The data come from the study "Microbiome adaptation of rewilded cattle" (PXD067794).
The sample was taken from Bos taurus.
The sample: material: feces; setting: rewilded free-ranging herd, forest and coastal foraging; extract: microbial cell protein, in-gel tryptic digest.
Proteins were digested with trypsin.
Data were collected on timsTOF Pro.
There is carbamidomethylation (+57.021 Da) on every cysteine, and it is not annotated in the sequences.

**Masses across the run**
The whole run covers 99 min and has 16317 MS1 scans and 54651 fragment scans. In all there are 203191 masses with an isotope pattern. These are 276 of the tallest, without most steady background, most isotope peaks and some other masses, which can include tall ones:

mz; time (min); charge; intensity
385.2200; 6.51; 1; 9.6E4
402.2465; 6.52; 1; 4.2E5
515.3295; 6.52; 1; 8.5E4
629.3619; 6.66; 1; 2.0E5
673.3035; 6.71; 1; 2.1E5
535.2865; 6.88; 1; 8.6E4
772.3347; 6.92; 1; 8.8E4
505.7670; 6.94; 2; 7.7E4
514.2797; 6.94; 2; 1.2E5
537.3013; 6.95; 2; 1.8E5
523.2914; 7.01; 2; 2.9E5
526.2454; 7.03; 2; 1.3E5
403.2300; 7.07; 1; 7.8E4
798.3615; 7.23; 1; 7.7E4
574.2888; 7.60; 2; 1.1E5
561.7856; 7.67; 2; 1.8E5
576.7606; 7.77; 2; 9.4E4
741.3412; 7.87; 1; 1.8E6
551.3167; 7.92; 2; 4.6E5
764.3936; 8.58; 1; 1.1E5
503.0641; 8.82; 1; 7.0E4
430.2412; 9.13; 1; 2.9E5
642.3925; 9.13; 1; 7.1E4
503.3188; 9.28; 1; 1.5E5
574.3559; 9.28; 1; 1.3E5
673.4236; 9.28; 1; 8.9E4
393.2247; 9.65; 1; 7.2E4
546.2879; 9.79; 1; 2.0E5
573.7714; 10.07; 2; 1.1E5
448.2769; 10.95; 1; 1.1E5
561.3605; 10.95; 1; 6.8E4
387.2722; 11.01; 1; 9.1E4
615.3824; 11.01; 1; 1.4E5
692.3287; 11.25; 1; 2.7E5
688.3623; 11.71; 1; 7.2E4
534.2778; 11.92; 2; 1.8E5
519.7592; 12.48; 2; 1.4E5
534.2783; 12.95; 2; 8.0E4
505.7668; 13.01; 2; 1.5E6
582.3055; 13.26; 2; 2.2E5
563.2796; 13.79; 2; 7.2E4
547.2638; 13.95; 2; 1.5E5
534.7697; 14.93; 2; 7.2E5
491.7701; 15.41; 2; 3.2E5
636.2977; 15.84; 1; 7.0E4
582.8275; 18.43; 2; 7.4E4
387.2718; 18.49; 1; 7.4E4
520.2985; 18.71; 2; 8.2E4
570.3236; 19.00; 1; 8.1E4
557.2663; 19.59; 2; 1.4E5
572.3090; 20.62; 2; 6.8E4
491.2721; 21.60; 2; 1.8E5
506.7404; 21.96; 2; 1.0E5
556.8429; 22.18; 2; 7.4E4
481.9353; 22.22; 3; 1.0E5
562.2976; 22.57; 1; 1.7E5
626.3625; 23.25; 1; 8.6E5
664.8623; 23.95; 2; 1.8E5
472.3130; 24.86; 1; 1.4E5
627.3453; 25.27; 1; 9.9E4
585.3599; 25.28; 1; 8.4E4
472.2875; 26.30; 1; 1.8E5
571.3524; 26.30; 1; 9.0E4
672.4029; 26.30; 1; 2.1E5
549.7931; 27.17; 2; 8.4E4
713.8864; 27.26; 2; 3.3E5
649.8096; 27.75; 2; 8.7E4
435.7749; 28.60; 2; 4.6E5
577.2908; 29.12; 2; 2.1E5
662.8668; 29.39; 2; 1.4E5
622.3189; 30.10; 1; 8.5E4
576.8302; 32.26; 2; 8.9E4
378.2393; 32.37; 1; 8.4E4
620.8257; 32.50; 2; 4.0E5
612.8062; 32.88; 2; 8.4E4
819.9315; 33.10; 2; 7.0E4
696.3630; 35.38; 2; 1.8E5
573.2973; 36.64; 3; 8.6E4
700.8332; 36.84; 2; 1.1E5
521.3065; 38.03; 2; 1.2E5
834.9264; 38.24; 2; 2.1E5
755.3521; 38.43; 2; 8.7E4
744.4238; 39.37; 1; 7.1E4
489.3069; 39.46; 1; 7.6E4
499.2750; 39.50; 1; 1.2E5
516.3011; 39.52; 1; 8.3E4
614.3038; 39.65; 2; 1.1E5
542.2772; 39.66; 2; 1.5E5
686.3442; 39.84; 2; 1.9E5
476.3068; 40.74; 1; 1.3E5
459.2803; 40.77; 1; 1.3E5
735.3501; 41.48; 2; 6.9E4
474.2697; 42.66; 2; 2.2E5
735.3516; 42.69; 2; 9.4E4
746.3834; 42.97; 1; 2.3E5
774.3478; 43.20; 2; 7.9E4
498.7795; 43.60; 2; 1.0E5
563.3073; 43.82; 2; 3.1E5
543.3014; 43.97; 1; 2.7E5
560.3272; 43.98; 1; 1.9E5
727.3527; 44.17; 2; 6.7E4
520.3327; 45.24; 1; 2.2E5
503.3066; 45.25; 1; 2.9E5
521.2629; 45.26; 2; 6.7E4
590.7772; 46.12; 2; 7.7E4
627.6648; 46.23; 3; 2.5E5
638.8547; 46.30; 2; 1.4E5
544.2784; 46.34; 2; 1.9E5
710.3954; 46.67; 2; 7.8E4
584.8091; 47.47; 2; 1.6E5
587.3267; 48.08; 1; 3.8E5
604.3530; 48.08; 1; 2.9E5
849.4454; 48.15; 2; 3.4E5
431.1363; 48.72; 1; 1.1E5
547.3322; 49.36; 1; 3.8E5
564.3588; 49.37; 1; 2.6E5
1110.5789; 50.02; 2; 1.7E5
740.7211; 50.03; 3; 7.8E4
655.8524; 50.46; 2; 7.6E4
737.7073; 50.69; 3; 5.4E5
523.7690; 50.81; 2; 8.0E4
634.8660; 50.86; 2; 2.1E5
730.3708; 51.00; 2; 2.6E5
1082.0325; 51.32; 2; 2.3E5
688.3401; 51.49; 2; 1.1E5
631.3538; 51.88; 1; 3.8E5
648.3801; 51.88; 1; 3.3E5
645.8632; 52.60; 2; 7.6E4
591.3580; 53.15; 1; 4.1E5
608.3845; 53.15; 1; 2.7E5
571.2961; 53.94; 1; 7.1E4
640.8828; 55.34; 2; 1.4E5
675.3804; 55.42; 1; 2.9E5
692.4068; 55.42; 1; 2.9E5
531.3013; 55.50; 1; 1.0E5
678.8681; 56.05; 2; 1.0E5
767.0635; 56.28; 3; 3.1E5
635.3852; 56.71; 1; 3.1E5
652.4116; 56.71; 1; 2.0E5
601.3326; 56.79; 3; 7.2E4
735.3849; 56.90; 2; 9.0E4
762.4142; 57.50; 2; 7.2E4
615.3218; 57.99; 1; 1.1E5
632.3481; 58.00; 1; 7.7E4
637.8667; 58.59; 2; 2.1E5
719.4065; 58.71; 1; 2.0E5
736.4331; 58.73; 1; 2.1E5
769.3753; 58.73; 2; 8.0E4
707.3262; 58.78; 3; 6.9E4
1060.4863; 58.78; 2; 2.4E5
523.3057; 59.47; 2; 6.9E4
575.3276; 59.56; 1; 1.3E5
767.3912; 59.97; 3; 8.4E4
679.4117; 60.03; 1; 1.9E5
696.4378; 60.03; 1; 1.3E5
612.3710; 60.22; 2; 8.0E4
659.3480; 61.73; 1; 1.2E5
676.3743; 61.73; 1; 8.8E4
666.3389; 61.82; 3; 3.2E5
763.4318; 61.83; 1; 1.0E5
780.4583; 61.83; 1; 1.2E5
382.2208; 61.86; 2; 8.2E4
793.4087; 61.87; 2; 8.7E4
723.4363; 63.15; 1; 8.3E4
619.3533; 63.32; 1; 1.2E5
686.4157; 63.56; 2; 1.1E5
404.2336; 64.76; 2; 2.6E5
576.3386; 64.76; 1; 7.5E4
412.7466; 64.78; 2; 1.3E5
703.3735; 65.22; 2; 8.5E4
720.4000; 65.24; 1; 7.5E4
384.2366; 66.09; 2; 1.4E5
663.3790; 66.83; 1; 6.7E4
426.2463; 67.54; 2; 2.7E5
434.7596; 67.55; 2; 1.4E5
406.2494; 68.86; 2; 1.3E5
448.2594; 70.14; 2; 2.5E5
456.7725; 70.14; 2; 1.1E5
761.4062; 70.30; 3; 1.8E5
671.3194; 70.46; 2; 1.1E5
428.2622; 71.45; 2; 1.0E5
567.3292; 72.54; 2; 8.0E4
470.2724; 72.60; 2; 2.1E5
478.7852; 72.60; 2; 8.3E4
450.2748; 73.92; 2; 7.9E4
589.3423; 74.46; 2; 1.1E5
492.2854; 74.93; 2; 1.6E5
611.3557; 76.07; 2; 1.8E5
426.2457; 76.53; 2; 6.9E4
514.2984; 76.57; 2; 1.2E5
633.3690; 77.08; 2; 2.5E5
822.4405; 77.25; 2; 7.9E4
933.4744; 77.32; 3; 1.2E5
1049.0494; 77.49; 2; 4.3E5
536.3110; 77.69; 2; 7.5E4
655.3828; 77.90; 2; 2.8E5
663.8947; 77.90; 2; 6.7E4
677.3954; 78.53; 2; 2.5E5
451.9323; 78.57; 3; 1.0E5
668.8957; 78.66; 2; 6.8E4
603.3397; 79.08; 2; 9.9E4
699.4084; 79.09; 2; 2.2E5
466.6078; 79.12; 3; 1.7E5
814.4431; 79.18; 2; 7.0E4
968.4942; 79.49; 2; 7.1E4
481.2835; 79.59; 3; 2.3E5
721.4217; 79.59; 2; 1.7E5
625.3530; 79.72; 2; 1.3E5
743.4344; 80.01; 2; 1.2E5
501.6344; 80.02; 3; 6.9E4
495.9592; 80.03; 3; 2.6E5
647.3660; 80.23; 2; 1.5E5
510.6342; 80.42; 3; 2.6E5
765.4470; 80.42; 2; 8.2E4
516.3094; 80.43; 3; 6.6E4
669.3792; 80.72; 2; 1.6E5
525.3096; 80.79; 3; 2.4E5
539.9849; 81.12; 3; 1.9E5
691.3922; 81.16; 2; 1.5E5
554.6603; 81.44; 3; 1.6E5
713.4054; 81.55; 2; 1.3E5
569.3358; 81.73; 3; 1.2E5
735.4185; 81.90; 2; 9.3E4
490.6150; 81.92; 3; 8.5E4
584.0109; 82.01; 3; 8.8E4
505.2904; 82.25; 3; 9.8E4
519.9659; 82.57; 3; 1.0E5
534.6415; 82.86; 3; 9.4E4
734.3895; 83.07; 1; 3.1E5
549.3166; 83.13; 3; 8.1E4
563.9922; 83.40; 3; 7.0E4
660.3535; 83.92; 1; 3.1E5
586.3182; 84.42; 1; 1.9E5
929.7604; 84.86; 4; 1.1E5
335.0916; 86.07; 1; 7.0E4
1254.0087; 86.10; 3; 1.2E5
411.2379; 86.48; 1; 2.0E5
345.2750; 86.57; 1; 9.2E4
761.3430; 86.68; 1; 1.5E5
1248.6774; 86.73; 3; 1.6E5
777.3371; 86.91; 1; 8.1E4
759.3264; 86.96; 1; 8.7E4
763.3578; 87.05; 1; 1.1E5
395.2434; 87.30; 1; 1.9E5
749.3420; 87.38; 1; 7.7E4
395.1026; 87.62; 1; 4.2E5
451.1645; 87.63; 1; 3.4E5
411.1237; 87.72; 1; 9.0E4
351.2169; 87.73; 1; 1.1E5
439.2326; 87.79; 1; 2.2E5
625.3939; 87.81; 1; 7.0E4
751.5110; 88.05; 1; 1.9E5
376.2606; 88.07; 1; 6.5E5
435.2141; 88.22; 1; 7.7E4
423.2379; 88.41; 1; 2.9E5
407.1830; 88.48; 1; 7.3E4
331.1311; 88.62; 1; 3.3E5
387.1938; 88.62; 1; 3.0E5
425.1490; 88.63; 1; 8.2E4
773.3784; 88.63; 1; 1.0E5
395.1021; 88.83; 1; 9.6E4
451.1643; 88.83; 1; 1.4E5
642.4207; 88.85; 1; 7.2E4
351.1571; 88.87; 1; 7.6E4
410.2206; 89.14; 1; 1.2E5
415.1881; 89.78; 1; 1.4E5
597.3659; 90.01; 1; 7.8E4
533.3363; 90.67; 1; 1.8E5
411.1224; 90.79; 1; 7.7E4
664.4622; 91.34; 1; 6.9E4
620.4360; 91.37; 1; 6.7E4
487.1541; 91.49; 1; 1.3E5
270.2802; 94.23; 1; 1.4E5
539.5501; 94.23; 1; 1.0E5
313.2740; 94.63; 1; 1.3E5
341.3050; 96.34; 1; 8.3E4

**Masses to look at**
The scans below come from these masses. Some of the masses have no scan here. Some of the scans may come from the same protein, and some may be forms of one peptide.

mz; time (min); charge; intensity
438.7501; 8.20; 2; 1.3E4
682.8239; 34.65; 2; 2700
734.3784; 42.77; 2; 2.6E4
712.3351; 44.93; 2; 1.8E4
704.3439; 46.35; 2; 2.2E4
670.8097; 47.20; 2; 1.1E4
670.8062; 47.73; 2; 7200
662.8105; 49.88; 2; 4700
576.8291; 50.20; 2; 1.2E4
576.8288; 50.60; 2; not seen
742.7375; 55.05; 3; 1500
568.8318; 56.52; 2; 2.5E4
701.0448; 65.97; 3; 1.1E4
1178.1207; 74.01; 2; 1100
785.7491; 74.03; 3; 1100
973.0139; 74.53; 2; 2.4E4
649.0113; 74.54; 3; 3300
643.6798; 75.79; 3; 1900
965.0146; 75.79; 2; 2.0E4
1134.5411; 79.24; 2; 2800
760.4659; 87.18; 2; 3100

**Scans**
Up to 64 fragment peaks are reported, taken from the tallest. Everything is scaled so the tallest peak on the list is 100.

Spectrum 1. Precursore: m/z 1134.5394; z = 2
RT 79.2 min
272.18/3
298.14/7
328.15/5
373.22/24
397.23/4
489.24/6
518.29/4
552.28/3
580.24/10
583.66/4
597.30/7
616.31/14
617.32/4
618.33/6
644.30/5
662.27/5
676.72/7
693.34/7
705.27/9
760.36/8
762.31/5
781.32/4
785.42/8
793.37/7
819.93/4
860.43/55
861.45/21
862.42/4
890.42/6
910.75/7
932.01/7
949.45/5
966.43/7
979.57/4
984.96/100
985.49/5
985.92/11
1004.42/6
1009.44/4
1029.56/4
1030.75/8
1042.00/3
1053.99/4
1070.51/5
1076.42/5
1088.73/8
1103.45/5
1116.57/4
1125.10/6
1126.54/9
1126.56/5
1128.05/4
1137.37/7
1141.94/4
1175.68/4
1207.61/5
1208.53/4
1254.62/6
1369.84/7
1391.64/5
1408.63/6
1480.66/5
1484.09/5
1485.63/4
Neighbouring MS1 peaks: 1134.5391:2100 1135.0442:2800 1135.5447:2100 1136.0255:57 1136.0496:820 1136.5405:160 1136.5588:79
Call: WLPAEYEDGFSLPFGWTPR
Certainty: very high
From: Myeloperoxidase (MPO, A6QPT4)
Explained peaks: 272.18 = y2 | 373.22 = y3 | 397.23 = b3 | 597.30 = b5 | 616.31 = y5 | 705.27 = internal PAEYED | 760.36 = b6 | 860.43 = y7 | 984.96 = y17++ | 1004.42 = b8 | 1207.61 = y10 | 1208.53 = b10 | 1408.63 = b12

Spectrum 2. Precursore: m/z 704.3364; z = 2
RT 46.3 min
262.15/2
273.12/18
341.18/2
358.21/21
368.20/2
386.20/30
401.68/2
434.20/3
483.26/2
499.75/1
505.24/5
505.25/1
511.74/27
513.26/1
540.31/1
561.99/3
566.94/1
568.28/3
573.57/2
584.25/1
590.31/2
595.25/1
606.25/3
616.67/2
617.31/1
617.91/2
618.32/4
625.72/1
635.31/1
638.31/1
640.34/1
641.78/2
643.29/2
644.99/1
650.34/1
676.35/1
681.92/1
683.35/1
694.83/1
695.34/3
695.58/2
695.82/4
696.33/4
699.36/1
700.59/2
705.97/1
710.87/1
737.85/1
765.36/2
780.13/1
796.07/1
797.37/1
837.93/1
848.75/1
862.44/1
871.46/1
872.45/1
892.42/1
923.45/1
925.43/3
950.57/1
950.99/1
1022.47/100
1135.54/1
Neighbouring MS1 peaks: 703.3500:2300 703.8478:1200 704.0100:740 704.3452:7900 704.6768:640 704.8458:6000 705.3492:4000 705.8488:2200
Call: SANIPCFLAGDSR
Certainty: very high
From: Myeloperoxidase (MPO, A6QPT4)
Explained peaks: 262.15 = y2 | 273.12 = b3 | 358.21 = a4 | 368.20 = b4-H2O | 386.20 = b4 | 434.20 = y4 | 483.26 = b5 | 505.24 = y5 | 511.74 = y9++ | 568.28 = y10++ | 618.32 = y6 | 643.29 = b6 | 695.34 = precursor-H2O++ | 695.82 = precursor-NH3++ | 925.43 = y8 | 1022.47 = y9 | 1135.54 = y10

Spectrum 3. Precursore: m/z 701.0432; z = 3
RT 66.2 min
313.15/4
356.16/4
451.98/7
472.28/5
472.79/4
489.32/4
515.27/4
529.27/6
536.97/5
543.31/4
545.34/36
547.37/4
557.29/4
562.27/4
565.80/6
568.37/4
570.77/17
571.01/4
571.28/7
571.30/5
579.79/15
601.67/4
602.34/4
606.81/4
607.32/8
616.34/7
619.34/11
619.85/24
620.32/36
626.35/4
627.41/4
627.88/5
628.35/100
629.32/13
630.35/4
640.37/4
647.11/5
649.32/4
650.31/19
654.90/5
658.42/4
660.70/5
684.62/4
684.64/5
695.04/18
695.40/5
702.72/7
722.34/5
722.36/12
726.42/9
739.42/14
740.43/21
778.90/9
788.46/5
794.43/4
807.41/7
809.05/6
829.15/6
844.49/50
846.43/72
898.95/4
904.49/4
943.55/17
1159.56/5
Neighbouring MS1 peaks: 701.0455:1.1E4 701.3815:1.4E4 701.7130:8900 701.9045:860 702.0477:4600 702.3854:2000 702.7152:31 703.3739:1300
Call: no reliable match

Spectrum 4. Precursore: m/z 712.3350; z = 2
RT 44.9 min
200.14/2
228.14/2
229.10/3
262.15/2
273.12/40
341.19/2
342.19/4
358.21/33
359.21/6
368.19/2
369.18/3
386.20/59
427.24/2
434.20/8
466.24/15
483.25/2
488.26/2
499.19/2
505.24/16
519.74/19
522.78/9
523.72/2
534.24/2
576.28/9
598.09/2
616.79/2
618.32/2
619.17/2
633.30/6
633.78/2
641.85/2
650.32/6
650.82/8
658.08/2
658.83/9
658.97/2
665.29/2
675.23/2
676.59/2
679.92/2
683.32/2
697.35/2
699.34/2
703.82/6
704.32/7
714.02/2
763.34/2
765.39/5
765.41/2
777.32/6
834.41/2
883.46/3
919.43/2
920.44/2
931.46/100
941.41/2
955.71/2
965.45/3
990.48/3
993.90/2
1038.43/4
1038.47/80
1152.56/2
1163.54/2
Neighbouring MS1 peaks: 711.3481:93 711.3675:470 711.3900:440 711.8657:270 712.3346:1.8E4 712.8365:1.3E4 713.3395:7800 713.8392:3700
Against scan 2, the neutral mass is about 16.00 Da heavier. Recurring here: that scan's b3, b4, y2, y4, y5 and y6. Shifted by that mass, divided by the ion's charge: that scan's y9 to 1038.47, y9++ to 519.74, y10++ to 576.28.
Call: SANIP(+15.99)CFLAGDSR
Certainty: moderate
From: Myeloperoxidase (MPO, A6QPT4), if the peptide is right
Explained peaks: 262.15 = y2 | 273.12 = b3 | 358.21 = a4 | 368.19 = b4-H2O | 369.18 = b4-NH3 | 386.20 = b4 | 434.20 = y4 | 505.24 = y5 | 519.74 = y9++ | 534.24 = internal IP(+15.99)CF | 576.28 = y10++ | 618.32 = y6 | 633.30 = y11++ | 703.82 = precursor-NH3++ | 704.32 = precursor-NH3++ 13C | 765.39 = y7 | 919.43 = b8 | 920.44 = b8 13C | 990.48 = b9 | 1038.47 = y9

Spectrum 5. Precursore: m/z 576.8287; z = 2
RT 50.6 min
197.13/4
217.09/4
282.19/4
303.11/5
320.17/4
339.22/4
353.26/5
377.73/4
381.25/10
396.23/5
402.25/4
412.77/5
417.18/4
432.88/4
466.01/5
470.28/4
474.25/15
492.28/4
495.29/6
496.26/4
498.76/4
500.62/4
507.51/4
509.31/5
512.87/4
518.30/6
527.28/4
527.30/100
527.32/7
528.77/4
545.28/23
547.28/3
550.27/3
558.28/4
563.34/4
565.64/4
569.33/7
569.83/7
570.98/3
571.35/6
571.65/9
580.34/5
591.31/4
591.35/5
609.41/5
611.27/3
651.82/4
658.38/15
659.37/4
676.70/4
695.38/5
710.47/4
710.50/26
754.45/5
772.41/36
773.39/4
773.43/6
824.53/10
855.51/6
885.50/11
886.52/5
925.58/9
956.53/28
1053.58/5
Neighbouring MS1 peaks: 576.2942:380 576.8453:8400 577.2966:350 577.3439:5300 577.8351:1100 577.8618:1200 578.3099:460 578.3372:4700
Call: VPALNLAPW(+15.99)R
Certainty: low
Other contenders: VPALNLAP(+15.99)WR (very low)
From: Myeloperoxidase (MPO, A6QPT4), if the peptide is right
Explained peaks for the leading candidate: 197.13 = b2 | 353.26 = a4 | 381.25 = b4 | 474.25 = y3 | 495.29 = b5 | 509.31 = internal PALNL | 527.28 = y4-H2O | 527.30 = y9++ | 545.28 = y4 | 591.35 = b6-NH3 | 658.38 = y5 | 772.41 = y6 | 885.50 = y7 | 956.53 = y8 | 1053.58 = y9

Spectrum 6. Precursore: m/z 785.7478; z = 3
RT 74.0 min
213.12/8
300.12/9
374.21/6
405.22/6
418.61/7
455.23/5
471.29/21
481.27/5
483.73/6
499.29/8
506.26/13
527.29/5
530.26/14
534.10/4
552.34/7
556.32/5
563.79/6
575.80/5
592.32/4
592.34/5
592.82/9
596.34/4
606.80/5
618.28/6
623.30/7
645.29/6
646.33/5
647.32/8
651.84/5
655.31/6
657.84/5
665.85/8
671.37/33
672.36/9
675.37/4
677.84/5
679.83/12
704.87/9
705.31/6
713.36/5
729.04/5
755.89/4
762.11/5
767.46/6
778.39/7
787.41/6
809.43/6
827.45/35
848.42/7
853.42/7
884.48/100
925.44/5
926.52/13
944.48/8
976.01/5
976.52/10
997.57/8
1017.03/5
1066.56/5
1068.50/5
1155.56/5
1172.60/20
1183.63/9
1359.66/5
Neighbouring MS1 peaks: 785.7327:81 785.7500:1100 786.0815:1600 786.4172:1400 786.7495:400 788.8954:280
Call: LYQTPNNIDIWIGGVAEPLNK
Certainty: high
From: Myeloperoxidase (MPO, A6QPT4)
Explained peaks: 405.22 = b3 | 471.29 = y4 | 499.29 = y10++ | 506.26 = b4 | 592.32 = y11++ | 671.37 = y6 | 827.45 = y8 | 884.48 = y9 | 944.48 = b8 | 976.01 = y18++ | 997.57 = y10 | 1155.56 = b10-NH3 | 1172.60 = b10 | 1183.63 = y11

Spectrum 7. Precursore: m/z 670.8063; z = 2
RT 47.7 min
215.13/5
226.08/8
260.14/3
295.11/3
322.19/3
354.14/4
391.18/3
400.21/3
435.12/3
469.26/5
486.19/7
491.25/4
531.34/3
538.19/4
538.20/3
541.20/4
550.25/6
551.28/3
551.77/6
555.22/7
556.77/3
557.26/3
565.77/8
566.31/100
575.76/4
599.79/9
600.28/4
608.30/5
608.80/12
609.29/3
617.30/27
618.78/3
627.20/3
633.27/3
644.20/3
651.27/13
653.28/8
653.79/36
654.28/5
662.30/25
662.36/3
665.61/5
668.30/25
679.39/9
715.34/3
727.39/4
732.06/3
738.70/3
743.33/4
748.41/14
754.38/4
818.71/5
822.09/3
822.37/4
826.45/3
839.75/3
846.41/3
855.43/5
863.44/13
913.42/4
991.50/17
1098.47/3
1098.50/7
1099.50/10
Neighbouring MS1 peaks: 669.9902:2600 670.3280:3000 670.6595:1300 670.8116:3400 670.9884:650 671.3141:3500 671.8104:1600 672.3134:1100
Call: no confident match

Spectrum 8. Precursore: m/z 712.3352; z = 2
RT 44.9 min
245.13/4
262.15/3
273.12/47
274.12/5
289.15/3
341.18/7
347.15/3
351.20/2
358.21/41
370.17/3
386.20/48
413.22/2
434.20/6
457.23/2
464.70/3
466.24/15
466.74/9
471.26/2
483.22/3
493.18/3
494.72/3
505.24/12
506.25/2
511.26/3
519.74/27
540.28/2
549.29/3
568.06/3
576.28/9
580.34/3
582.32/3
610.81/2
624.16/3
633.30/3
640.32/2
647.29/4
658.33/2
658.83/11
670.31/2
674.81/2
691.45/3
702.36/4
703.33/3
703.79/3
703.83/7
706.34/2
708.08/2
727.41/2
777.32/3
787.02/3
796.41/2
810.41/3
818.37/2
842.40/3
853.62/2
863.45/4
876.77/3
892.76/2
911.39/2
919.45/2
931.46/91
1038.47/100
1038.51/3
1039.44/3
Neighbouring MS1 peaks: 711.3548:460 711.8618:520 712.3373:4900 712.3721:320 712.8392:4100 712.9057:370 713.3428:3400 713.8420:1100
Relative to scan 2, this peptide measures about 16.00 Da heavier. The peaks in common include that scan's b3, b4, y2, y4 and y5. Shifted by that mass, divided by the ion's charge: scan 2's y9 to 1038.47, y9++ to 519.74, y10++ to 576.28.
Call: SANIP(+15.99)CFLAGDSR
Certainty: moderate
From: Myeloperoxidase (MPO, A6QPT4), if the peptide is right
Explained peaks: 245.13 = a3 | 262.15 = y2 | 273.12 = b3 | 341.18 = internal NIP(+15.99) | 358.21 = a4 | 386.20 = b4 | 434.20 = y4 | 505.24 = y5 | 519.74 = y9++ | 576.28 = y10++ | 633.30 = y11++ | 703.33 = precursor-H2O++ | 703.83 = precursor-NH3++ | 919.45 = b8 | 1038.47 = y9

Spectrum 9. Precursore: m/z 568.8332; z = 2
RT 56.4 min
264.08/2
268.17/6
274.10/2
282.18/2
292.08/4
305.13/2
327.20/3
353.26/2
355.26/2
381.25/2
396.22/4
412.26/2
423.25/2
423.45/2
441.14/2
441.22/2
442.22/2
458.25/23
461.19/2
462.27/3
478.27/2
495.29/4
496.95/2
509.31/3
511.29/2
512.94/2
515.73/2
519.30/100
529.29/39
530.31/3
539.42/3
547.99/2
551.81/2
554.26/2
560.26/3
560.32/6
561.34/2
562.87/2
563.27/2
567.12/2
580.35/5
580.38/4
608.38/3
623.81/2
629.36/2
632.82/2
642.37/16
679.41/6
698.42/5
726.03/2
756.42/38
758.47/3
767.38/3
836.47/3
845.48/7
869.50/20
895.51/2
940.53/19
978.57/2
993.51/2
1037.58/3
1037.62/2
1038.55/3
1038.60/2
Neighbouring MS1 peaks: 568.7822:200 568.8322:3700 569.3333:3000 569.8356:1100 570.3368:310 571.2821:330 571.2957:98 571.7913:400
Call: VPALNLAPWR
Certainty: very high
From: Myeloperoxidase (MPO, A6QPT4)
Explained peaks: 268.17 = b3 | 282.18 = internal PAL | 353.26 = a4 | 381.25 = b4 | 396.22 = internal PALN | 441.22 = y3-NH3 | 458.25 = y3 | 462.27 = y8-NH3++ | 478.27 = b5-NH3 | 495.29 = b5 | 509.31 = internal PALNL | 519.30 = y9++ | 529.29 = y4 | 560.32 = precursor-NH3++ | 580.35 = internal PALNLA | 580.38 = a6 | 608.38 = b6 | 642.37 = y5 | 679.41 = b7 | 756.42 = y6 | 758.47 = b8-H2O | 869.50 = y7 | 940.53 = y8 | 1037.58 = y9

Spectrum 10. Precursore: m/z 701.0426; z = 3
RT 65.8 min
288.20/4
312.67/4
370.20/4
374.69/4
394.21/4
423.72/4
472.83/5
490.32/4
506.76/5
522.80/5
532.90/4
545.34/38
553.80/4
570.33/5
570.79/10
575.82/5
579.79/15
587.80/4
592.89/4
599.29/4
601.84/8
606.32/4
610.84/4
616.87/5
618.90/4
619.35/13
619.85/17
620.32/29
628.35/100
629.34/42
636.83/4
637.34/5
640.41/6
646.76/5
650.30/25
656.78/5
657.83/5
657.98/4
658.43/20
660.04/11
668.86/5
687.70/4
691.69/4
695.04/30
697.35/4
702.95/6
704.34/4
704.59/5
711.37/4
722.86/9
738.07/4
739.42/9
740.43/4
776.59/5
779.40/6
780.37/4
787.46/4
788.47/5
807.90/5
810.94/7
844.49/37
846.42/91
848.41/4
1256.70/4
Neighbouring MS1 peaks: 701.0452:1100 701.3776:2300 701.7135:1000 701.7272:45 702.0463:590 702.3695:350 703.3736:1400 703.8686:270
Call: none found

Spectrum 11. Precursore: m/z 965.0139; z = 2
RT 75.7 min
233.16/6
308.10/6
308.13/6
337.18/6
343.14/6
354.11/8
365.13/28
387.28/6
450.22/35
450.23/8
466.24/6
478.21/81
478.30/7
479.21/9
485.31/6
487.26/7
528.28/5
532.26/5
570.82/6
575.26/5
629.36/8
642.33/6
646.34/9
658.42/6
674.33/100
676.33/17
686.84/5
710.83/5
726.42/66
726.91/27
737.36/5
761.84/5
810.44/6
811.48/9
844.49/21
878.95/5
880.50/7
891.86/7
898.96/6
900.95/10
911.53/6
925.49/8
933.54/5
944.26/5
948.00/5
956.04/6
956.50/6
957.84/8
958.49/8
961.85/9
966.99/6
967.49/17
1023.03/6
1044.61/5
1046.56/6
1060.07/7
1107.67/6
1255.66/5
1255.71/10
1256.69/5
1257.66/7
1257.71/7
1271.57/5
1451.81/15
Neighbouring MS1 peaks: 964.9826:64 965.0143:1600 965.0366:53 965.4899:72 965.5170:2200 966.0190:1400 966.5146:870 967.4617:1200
Call: FCGLPVPNTVGELGTVLR
Certainty: very high
From: Myeloperoxidase (MPO, A6QPT4)
Explained peaks: 365.13 = b3 | 387.28 = y3 | 450.22 = a4 | 478.21 = b4 | 570.82 = y11-H2O++ | 575.26 = b5 | 646.34 = a6 | 658.42 = y6 | 674.33 = b6 | 726.42 = y14++ | 811.48 = y16++ | 844.49 = y8 | 956.50 = precursor-NH3++ | 1044.61 = y10 | 1255.71 = y12 | 1451.81 = y14

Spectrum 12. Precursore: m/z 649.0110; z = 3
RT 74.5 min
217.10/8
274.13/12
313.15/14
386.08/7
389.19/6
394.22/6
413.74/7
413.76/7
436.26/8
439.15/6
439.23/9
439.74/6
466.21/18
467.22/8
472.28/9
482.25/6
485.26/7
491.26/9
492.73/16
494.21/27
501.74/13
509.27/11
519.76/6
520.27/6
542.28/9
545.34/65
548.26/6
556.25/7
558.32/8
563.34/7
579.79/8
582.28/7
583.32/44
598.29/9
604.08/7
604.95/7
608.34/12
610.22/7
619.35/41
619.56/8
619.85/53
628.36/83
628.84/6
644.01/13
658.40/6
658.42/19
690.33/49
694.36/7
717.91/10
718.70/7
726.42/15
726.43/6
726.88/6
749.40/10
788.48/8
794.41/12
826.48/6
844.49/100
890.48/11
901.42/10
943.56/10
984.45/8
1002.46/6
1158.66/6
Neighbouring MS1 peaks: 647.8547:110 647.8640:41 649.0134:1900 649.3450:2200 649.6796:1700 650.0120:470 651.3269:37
Call: not identified

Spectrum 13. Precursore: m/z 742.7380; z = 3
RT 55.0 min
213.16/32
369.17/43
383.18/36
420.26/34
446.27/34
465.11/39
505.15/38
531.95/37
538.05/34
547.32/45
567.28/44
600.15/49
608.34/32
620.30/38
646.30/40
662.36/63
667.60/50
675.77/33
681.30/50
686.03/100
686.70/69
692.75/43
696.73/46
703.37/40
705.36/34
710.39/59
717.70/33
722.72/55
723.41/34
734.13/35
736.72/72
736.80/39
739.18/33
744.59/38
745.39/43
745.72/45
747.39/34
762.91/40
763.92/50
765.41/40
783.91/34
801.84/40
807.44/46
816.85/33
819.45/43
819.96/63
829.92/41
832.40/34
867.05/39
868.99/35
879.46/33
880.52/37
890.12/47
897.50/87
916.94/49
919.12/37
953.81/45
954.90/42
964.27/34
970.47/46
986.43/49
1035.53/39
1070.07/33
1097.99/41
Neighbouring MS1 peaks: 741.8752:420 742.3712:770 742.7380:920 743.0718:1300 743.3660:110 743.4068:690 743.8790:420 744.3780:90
Call: VADFGVLHRNELSGALTGLTR
Certainty: high
From: Threonine--tRNA ligase 1, cytoplasmic (TARS1, Q3ZBV8)
Explained peaks: 446.27 = y4 | 547.32 = y5 | 686.03 = y19+++ | 736.72 = precursor-H2O+++ | 762.91 = y14++ | 783.91 = b15++ | 819.45 = y15++ | 819.96 = y15++ 13C | 868.99 = y16++ | 897.50 = y17++

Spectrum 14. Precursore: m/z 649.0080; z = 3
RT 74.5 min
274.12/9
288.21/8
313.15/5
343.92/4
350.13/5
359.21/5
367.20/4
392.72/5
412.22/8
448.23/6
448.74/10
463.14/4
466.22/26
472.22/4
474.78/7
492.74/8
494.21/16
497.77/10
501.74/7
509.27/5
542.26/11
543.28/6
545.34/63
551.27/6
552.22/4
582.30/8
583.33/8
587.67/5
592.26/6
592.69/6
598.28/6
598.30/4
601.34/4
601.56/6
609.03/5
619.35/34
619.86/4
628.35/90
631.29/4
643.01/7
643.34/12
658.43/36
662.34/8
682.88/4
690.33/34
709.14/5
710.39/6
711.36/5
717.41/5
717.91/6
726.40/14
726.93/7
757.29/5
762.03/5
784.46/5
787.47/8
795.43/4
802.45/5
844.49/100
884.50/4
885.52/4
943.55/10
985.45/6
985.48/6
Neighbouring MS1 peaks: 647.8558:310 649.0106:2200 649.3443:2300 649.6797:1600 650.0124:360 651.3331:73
Call: unknown

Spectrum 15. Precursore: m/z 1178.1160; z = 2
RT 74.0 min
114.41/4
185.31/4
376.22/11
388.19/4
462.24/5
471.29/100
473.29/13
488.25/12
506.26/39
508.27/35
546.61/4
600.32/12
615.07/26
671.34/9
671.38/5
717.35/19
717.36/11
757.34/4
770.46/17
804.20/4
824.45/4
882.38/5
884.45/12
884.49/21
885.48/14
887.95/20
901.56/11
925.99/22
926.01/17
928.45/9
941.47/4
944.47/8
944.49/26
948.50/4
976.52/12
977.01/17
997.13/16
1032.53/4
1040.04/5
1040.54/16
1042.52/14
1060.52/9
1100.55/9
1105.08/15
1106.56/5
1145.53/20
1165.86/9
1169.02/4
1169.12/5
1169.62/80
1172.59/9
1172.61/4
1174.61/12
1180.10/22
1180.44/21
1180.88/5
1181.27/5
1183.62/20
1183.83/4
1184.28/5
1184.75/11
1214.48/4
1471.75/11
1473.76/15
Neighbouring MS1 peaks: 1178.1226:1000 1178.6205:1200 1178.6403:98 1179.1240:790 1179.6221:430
The same neutral mass as scan 6, in a different charge state and at about the same time. Recurring here: scan 6's b4, b8, b10, y4, y6 and y9.
Call: LYQTPNNIDIWIGGVAEPLNK
Certainty: high
From: Myeloperoxidase (MPO, A6QPT4)
Explained peaks: 388.19 = b3-NH3 | 471.29 = y4 | 488.25 = b4-H2O | 506.26 = b4 | 600.32 = y5 | 671.38 = y6 | 717.36 = b6 | 884.49 = y9 | 944.49 = b8 | 1040.04 = y19++ | 1169.12 = precursor-H2O++ | 1169.62 = precursor-NH3++ | 1172.59 = b10 | 1471.75 = b12

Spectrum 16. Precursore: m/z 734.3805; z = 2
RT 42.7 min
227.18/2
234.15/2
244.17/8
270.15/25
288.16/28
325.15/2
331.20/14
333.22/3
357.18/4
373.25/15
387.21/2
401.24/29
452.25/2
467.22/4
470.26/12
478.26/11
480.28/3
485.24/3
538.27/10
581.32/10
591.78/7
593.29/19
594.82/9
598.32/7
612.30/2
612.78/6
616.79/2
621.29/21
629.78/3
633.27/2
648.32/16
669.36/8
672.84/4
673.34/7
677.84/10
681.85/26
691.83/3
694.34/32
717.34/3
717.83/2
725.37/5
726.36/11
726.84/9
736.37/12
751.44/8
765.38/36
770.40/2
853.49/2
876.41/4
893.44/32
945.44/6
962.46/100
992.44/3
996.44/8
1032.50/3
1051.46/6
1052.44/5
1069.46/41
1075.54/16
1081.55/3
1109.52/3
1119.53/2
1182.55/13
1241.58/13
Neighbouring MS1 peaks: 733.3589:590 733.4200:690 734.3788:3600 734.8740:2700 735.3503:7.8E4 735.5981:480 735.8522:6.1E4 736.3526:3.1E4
Call: IICDNTGITFVSK
Certainty: high
From: Myeloperoxidase (MPO, A6QPT4)
Explained peaks: 227.18 = b2 | 234.15 = y2 | 333.22 = y3 | 387.21 = b3 | 480.28 = y4 | 581.32 = y5 | 612.30 = y11-H2O++ | 612.78 = y11-NH3++ | 621.29 = y11++ | 677.84 = y12++ | 725.37 = precursor-H2O++ | 751.44 = y7 | 1081.55 = y10 | 1241.58 = y11

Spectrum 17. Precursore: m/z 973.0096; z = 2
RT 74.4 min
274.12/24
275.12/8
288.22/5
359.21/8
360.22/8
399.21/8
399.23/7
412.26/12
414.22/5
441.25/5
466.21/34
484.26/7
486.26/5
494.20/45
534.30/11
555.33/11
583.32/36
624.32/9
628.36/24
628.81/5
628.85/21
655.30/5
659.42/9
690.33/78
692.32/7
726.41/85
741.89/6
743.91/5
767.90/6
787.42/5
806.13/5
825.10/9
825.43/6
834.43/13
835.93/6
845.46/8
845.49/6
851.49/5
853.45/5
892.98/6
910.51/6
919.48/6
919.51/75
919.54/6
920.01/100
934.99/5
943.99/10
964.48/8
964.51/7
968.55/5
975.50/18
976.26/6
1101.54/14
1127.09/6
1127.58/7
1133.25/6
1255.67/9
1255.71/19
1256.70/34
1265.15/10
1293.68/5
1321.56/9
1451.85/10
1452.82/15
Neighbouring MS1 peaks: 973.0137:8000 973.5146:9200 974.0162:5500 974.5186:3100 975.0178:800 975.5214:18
Call: not identified

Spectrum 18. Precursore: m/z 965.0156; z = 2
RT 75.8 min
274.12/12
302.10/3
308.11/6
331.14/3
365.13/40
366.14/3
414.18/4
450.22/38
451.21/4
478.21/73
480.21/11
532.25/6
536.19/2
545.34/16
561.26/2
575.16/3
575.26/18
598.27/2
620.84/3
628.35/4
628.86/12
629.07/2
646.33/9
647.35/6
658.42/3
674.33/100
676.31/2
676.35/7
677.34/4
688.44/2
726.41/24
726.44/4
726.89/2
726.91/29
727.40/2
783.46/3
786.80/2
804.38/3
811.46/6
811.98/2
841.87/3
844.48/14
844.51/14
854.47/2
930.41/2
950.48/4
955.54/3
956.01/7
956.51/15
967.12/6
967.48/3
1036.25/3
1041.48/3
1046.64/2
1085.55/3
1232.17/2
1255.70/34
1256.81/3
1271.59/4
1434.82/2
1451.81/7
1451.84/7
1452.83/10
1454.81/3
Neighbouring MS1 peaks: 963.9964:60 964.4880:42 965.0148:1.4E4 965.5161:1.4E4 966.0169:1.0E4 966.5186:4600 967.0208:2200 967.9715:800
The same precursor as scan 11 and at about the same time. Recurring here: scan 11's b5, b6, y6, y8, y12, y14, y14++ and y16++.
Call: FCGLPVPNTVGELGTVLR
Certainty: high
From: Myeloperoxidase (MPO, A6QPT4)
Explained peaks: 308.11 = b2 | 365.13 = b3 | 450.22 = a4 | 478.21 = b4 | 545.34 = y5 | 575.26 = b5 | 628.35 = y12++ | 646.33 = a6 | 658.42 = y6 | 674.33 = b6 | 726.41 = y14++ | 726.91 = y14++ 13C | 811.46 = y16++ | 844.48 = y8 | 956.01 = precursor-H2O++ | 956.51 = precursor-NH3++ | 1085.55 = b10 | 1255.70 = y12 | 1271.59 = b12 | 1451.84 = y14 | 1452.83 = y14 13C

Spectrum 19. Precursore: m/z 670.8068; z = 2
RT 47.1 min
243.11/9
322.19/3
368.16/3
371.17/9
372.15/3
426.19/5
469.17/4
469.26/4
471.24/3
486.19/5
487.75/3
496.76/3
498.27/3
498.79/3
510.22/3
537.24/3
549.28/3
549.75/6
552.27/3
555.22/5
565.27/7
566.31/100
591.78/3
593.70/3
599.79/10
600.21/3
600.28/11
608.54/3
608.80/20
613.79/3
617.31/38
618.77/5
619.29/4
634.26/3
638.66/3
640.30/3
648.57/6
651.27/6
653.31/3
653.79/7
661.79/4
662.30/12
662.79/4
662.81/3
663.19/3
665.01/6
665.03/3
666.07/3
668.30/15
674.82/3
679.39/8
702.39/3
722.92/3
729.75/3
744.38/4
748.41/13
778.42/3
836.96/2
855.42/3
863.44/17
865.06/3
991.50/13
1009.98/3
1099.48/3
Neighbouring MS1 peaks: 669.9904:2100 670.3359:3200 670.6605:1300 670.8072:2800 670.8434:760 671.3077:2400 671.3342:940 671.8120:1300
Call: none found

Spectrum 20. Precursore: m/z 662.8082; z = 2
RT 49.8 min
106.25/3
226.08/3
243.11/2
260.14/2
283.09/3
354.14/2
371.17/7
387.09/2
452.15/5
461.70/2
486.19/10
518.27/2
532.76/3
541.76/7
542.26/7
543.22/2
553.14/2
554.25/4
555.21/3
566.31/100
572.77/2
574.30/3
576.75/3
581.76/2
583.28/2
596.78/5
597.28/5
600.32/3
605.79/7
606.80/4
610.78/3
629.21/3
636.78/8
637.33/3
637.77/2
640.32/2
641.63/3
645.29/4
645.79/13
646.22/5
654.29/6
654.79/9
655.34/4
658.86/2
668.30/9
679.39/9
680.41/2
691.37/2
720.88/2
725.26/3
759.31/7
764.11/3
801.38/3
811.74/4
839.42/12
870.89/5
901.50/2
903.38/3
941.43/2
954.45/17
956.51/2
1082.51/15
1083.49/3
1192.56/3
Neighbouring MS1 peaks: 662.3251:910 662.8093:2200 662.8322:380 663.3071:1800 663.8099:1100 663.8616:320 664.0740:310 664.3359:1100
Call: NQQDCIPFFR
Certainty: very high
From: Myeloperoxidase (MPO, A6QPT4)
Explained peaks: 226.08 = b2-NH3 | 243.11 = b2 | 354.14 = b3-NH3 | 371.17 = b3 | 486.19 = b4 | 532.76 = y8-H2O++ | 541.76 = y8++ | 542.26 = y8++ 13C | 566.31 = y4 | 596.78 = y9-H2O++ | 597.28 = y9-NH3++ | 605.79 = y9++ | 629.21 = b5-NH3 | 646.22 = b5 | 654.29 = precursor-NH3++ | 654.79 = precursor-NH3++ 13C | 679.39 = y5 | 759.31 = b6 | 839.42 = y6 | 954.45 = y7 | 1082.51 = y8 | 1192.56 = y9-H2O

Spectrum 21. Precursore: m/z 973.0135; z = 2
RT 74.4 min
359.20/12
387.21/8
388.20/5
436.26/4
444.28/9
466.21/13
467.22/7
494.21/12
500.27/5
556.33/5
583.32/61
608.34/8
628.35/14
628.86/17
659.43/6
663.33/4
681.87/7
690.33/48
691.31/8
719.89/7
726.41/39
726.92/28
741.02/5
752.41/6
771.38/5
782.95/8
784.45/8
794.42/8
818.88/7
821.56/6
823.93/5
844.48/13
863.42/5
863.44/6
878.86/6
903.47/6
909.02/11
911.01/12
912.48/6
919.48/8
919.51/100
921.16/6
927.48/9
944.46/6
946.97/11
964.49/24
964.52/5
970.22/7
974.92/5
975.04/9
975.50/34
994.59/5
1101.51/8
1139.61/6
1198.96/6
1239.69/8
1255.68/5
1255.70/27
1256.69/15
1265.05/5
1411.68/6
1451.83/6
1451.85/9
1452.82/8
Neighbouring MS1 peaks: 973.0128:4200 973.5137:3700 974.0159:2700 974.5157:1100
Call: none found

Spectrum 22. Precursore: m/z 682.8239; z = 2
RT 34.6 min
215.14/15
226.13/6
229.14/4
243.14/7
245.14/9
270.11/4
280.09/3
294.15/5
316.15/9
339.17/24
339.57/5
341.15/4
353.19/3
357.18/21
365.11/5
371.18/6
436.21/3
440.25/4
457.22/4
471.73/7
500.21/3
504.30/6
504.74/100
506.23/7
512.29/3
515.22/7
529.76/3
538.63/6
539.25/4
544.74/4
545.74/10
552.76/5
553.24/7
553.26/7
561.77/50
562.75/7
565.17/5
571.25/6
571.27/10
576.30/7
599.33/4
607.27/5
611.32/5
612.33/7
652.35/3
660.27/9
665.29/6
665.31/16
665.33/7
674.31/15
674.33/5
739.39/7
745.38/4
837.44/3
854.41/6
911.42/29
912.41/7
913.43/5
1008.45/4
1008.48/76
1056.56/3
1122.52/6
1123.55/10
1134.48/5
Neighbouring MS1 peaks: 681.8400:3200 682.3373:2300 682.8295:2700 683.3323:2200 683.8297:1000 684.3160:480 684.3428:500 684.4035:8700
Call: ELNPGDGAFYGPK
Certainty: very high
From: Threonine--tRNA ligase 1, cytoplasmic (TARS1, Q3ZBV8)
Explained peaks: 215.14 = a2 | 243.14 = b2 | 270.11 = internal PGD | 339.17 = b3-H2O | 357.18 = b3 | 436.21 = b4-H2O | 504.74 = y10++ | 552.76 = y11-H2O++ | 553.24 = y11-NH3++ | 553.26 = y11-H2O++ 13C | 561.77 = y11++ | 611.32 = y5 | 665.29 = b7-H2O | 665.33 = y6-NH3 | 674.31 = precursor-NH3++ | 739.39 = y7 | 854.41 = y8 | 911.42 = y9 | 1008.48 = y10 | 1122.52 = y11

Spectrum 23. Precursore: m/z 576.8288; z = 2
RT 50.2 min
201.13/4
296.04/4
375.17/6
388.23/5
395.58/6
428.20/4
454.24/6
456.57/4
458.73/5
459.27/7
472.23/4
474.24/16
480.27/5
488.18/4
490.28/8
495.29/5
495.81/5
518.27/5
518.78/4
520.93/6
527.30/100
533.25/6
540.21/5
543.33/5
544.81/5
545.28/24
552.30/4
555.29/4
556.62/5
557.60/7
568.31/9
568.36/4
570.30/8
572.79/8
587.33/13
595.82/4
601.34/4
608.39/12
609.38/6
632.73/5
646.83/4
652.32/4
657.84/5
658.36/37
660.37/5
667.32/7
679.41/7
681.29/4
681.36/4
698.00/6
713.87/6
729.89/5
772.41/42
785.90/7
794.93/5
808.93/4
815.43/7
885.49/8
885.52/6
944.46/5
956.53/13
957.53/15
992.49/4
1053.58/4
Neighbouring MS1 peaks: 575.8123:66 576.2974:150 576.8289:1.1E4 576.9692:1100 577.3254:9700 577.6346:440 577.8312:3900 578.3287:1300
Against scan 9, the neutral mass is about 15.99 Da heavier. The peaks in common include that scan's b5, b6 and b7. Moved by the same mass: that scan's y3 to 474.24, y4 to 545.28, y5 to 658.36, y6 to 772.41, y7 to 885.49.
Call: VPALNLAPW(+15.99)R
Certainty: low
Other contenders: VPALNLAP(+15.99)WR (very low)
From: Myeloperoxidase (MPO, A6QPT4), if the peptide is right
Explained peaks for the leading candidate: 474.24 = y3 | 495.29 = b5 | 518.78 = y9-NH3++ | 527.30 = y9++ | 545.28 = y4 | 568.31 = precursor-NH3++ | 608.39 = b6 | 658.36 = y5 | 679.41 = b7 | 772.41 = y6 | 885.49 = y7 | 956.53 = y8 | 957.53 = y8 13C | 1053.58 = y9

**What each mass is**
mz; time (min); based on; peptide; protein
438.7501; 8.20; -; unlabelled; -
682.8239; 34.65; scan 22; ELNPGDGAFYGPK; TARS1
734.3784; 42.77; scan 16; IICDNTGITFVSK; MPO
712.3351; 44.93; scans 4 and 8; SANIP(+15.99)CFLAGDSR (uncertain); MPO, if the peptide is right
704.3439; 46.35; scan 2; SANIPCFLAGDSR; MPO
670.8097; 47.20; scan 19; unlabelled; -
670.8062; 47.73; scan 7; unlabelled; -
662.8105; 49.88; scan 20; NQQDCIPFFR; MPO
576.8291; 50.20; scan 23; VPALNLAPW(+15.99)R (uncertain); MPO, if the peptide is right
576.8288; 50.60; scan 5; VPALNLAPW(+15.99)R (uncertain); MPO, if the peptide is right
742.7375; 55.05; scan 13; VADFGVLHRNELSGALTGLTR; TARS1
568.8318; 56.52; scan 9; VPALNLAPWR; MPO
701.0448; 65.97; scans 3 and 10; unlabelled; -
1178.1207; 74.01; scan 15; LYQTPNNIDIWIGGVAEPLNK; MPO
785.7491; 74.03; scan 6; LYQTPNNIDIWIGGVAEPLNK; MPO
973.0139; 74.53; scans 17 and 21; unlabelled; -
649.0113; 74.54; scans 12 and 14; unlabelled; -
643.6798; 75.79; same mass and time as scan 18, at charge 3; FCGLPVPNTVGELGTVLR; MPO
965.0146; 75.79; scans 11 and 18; FCGLPVPNTVGELGTVLR; MPO
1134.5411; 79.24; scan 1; WLPAEYEDGFSLPFGWTPR; MPO
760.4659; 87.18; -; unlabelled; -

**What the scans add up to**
- Scans 1, 2, 6, 9, 11, 15, 16, 18 and 20: 7 peptides of Myeloperoxidase (MPO, A6QPT4). These scans cover residues 172-190, 279-288, 367-379, 579-596, 607-627, 676-688 and 707-716 of its 719 residues. Scans 4, 5, 8 and 23 may belong here too.
- Scans 13 and 22: 2 peptides of Threonine--tRNA ligase 1, cytoplasmic (TARS1, Q3ZBV8). These scans cover residues 434-454 and 531-543 of its 723 residues.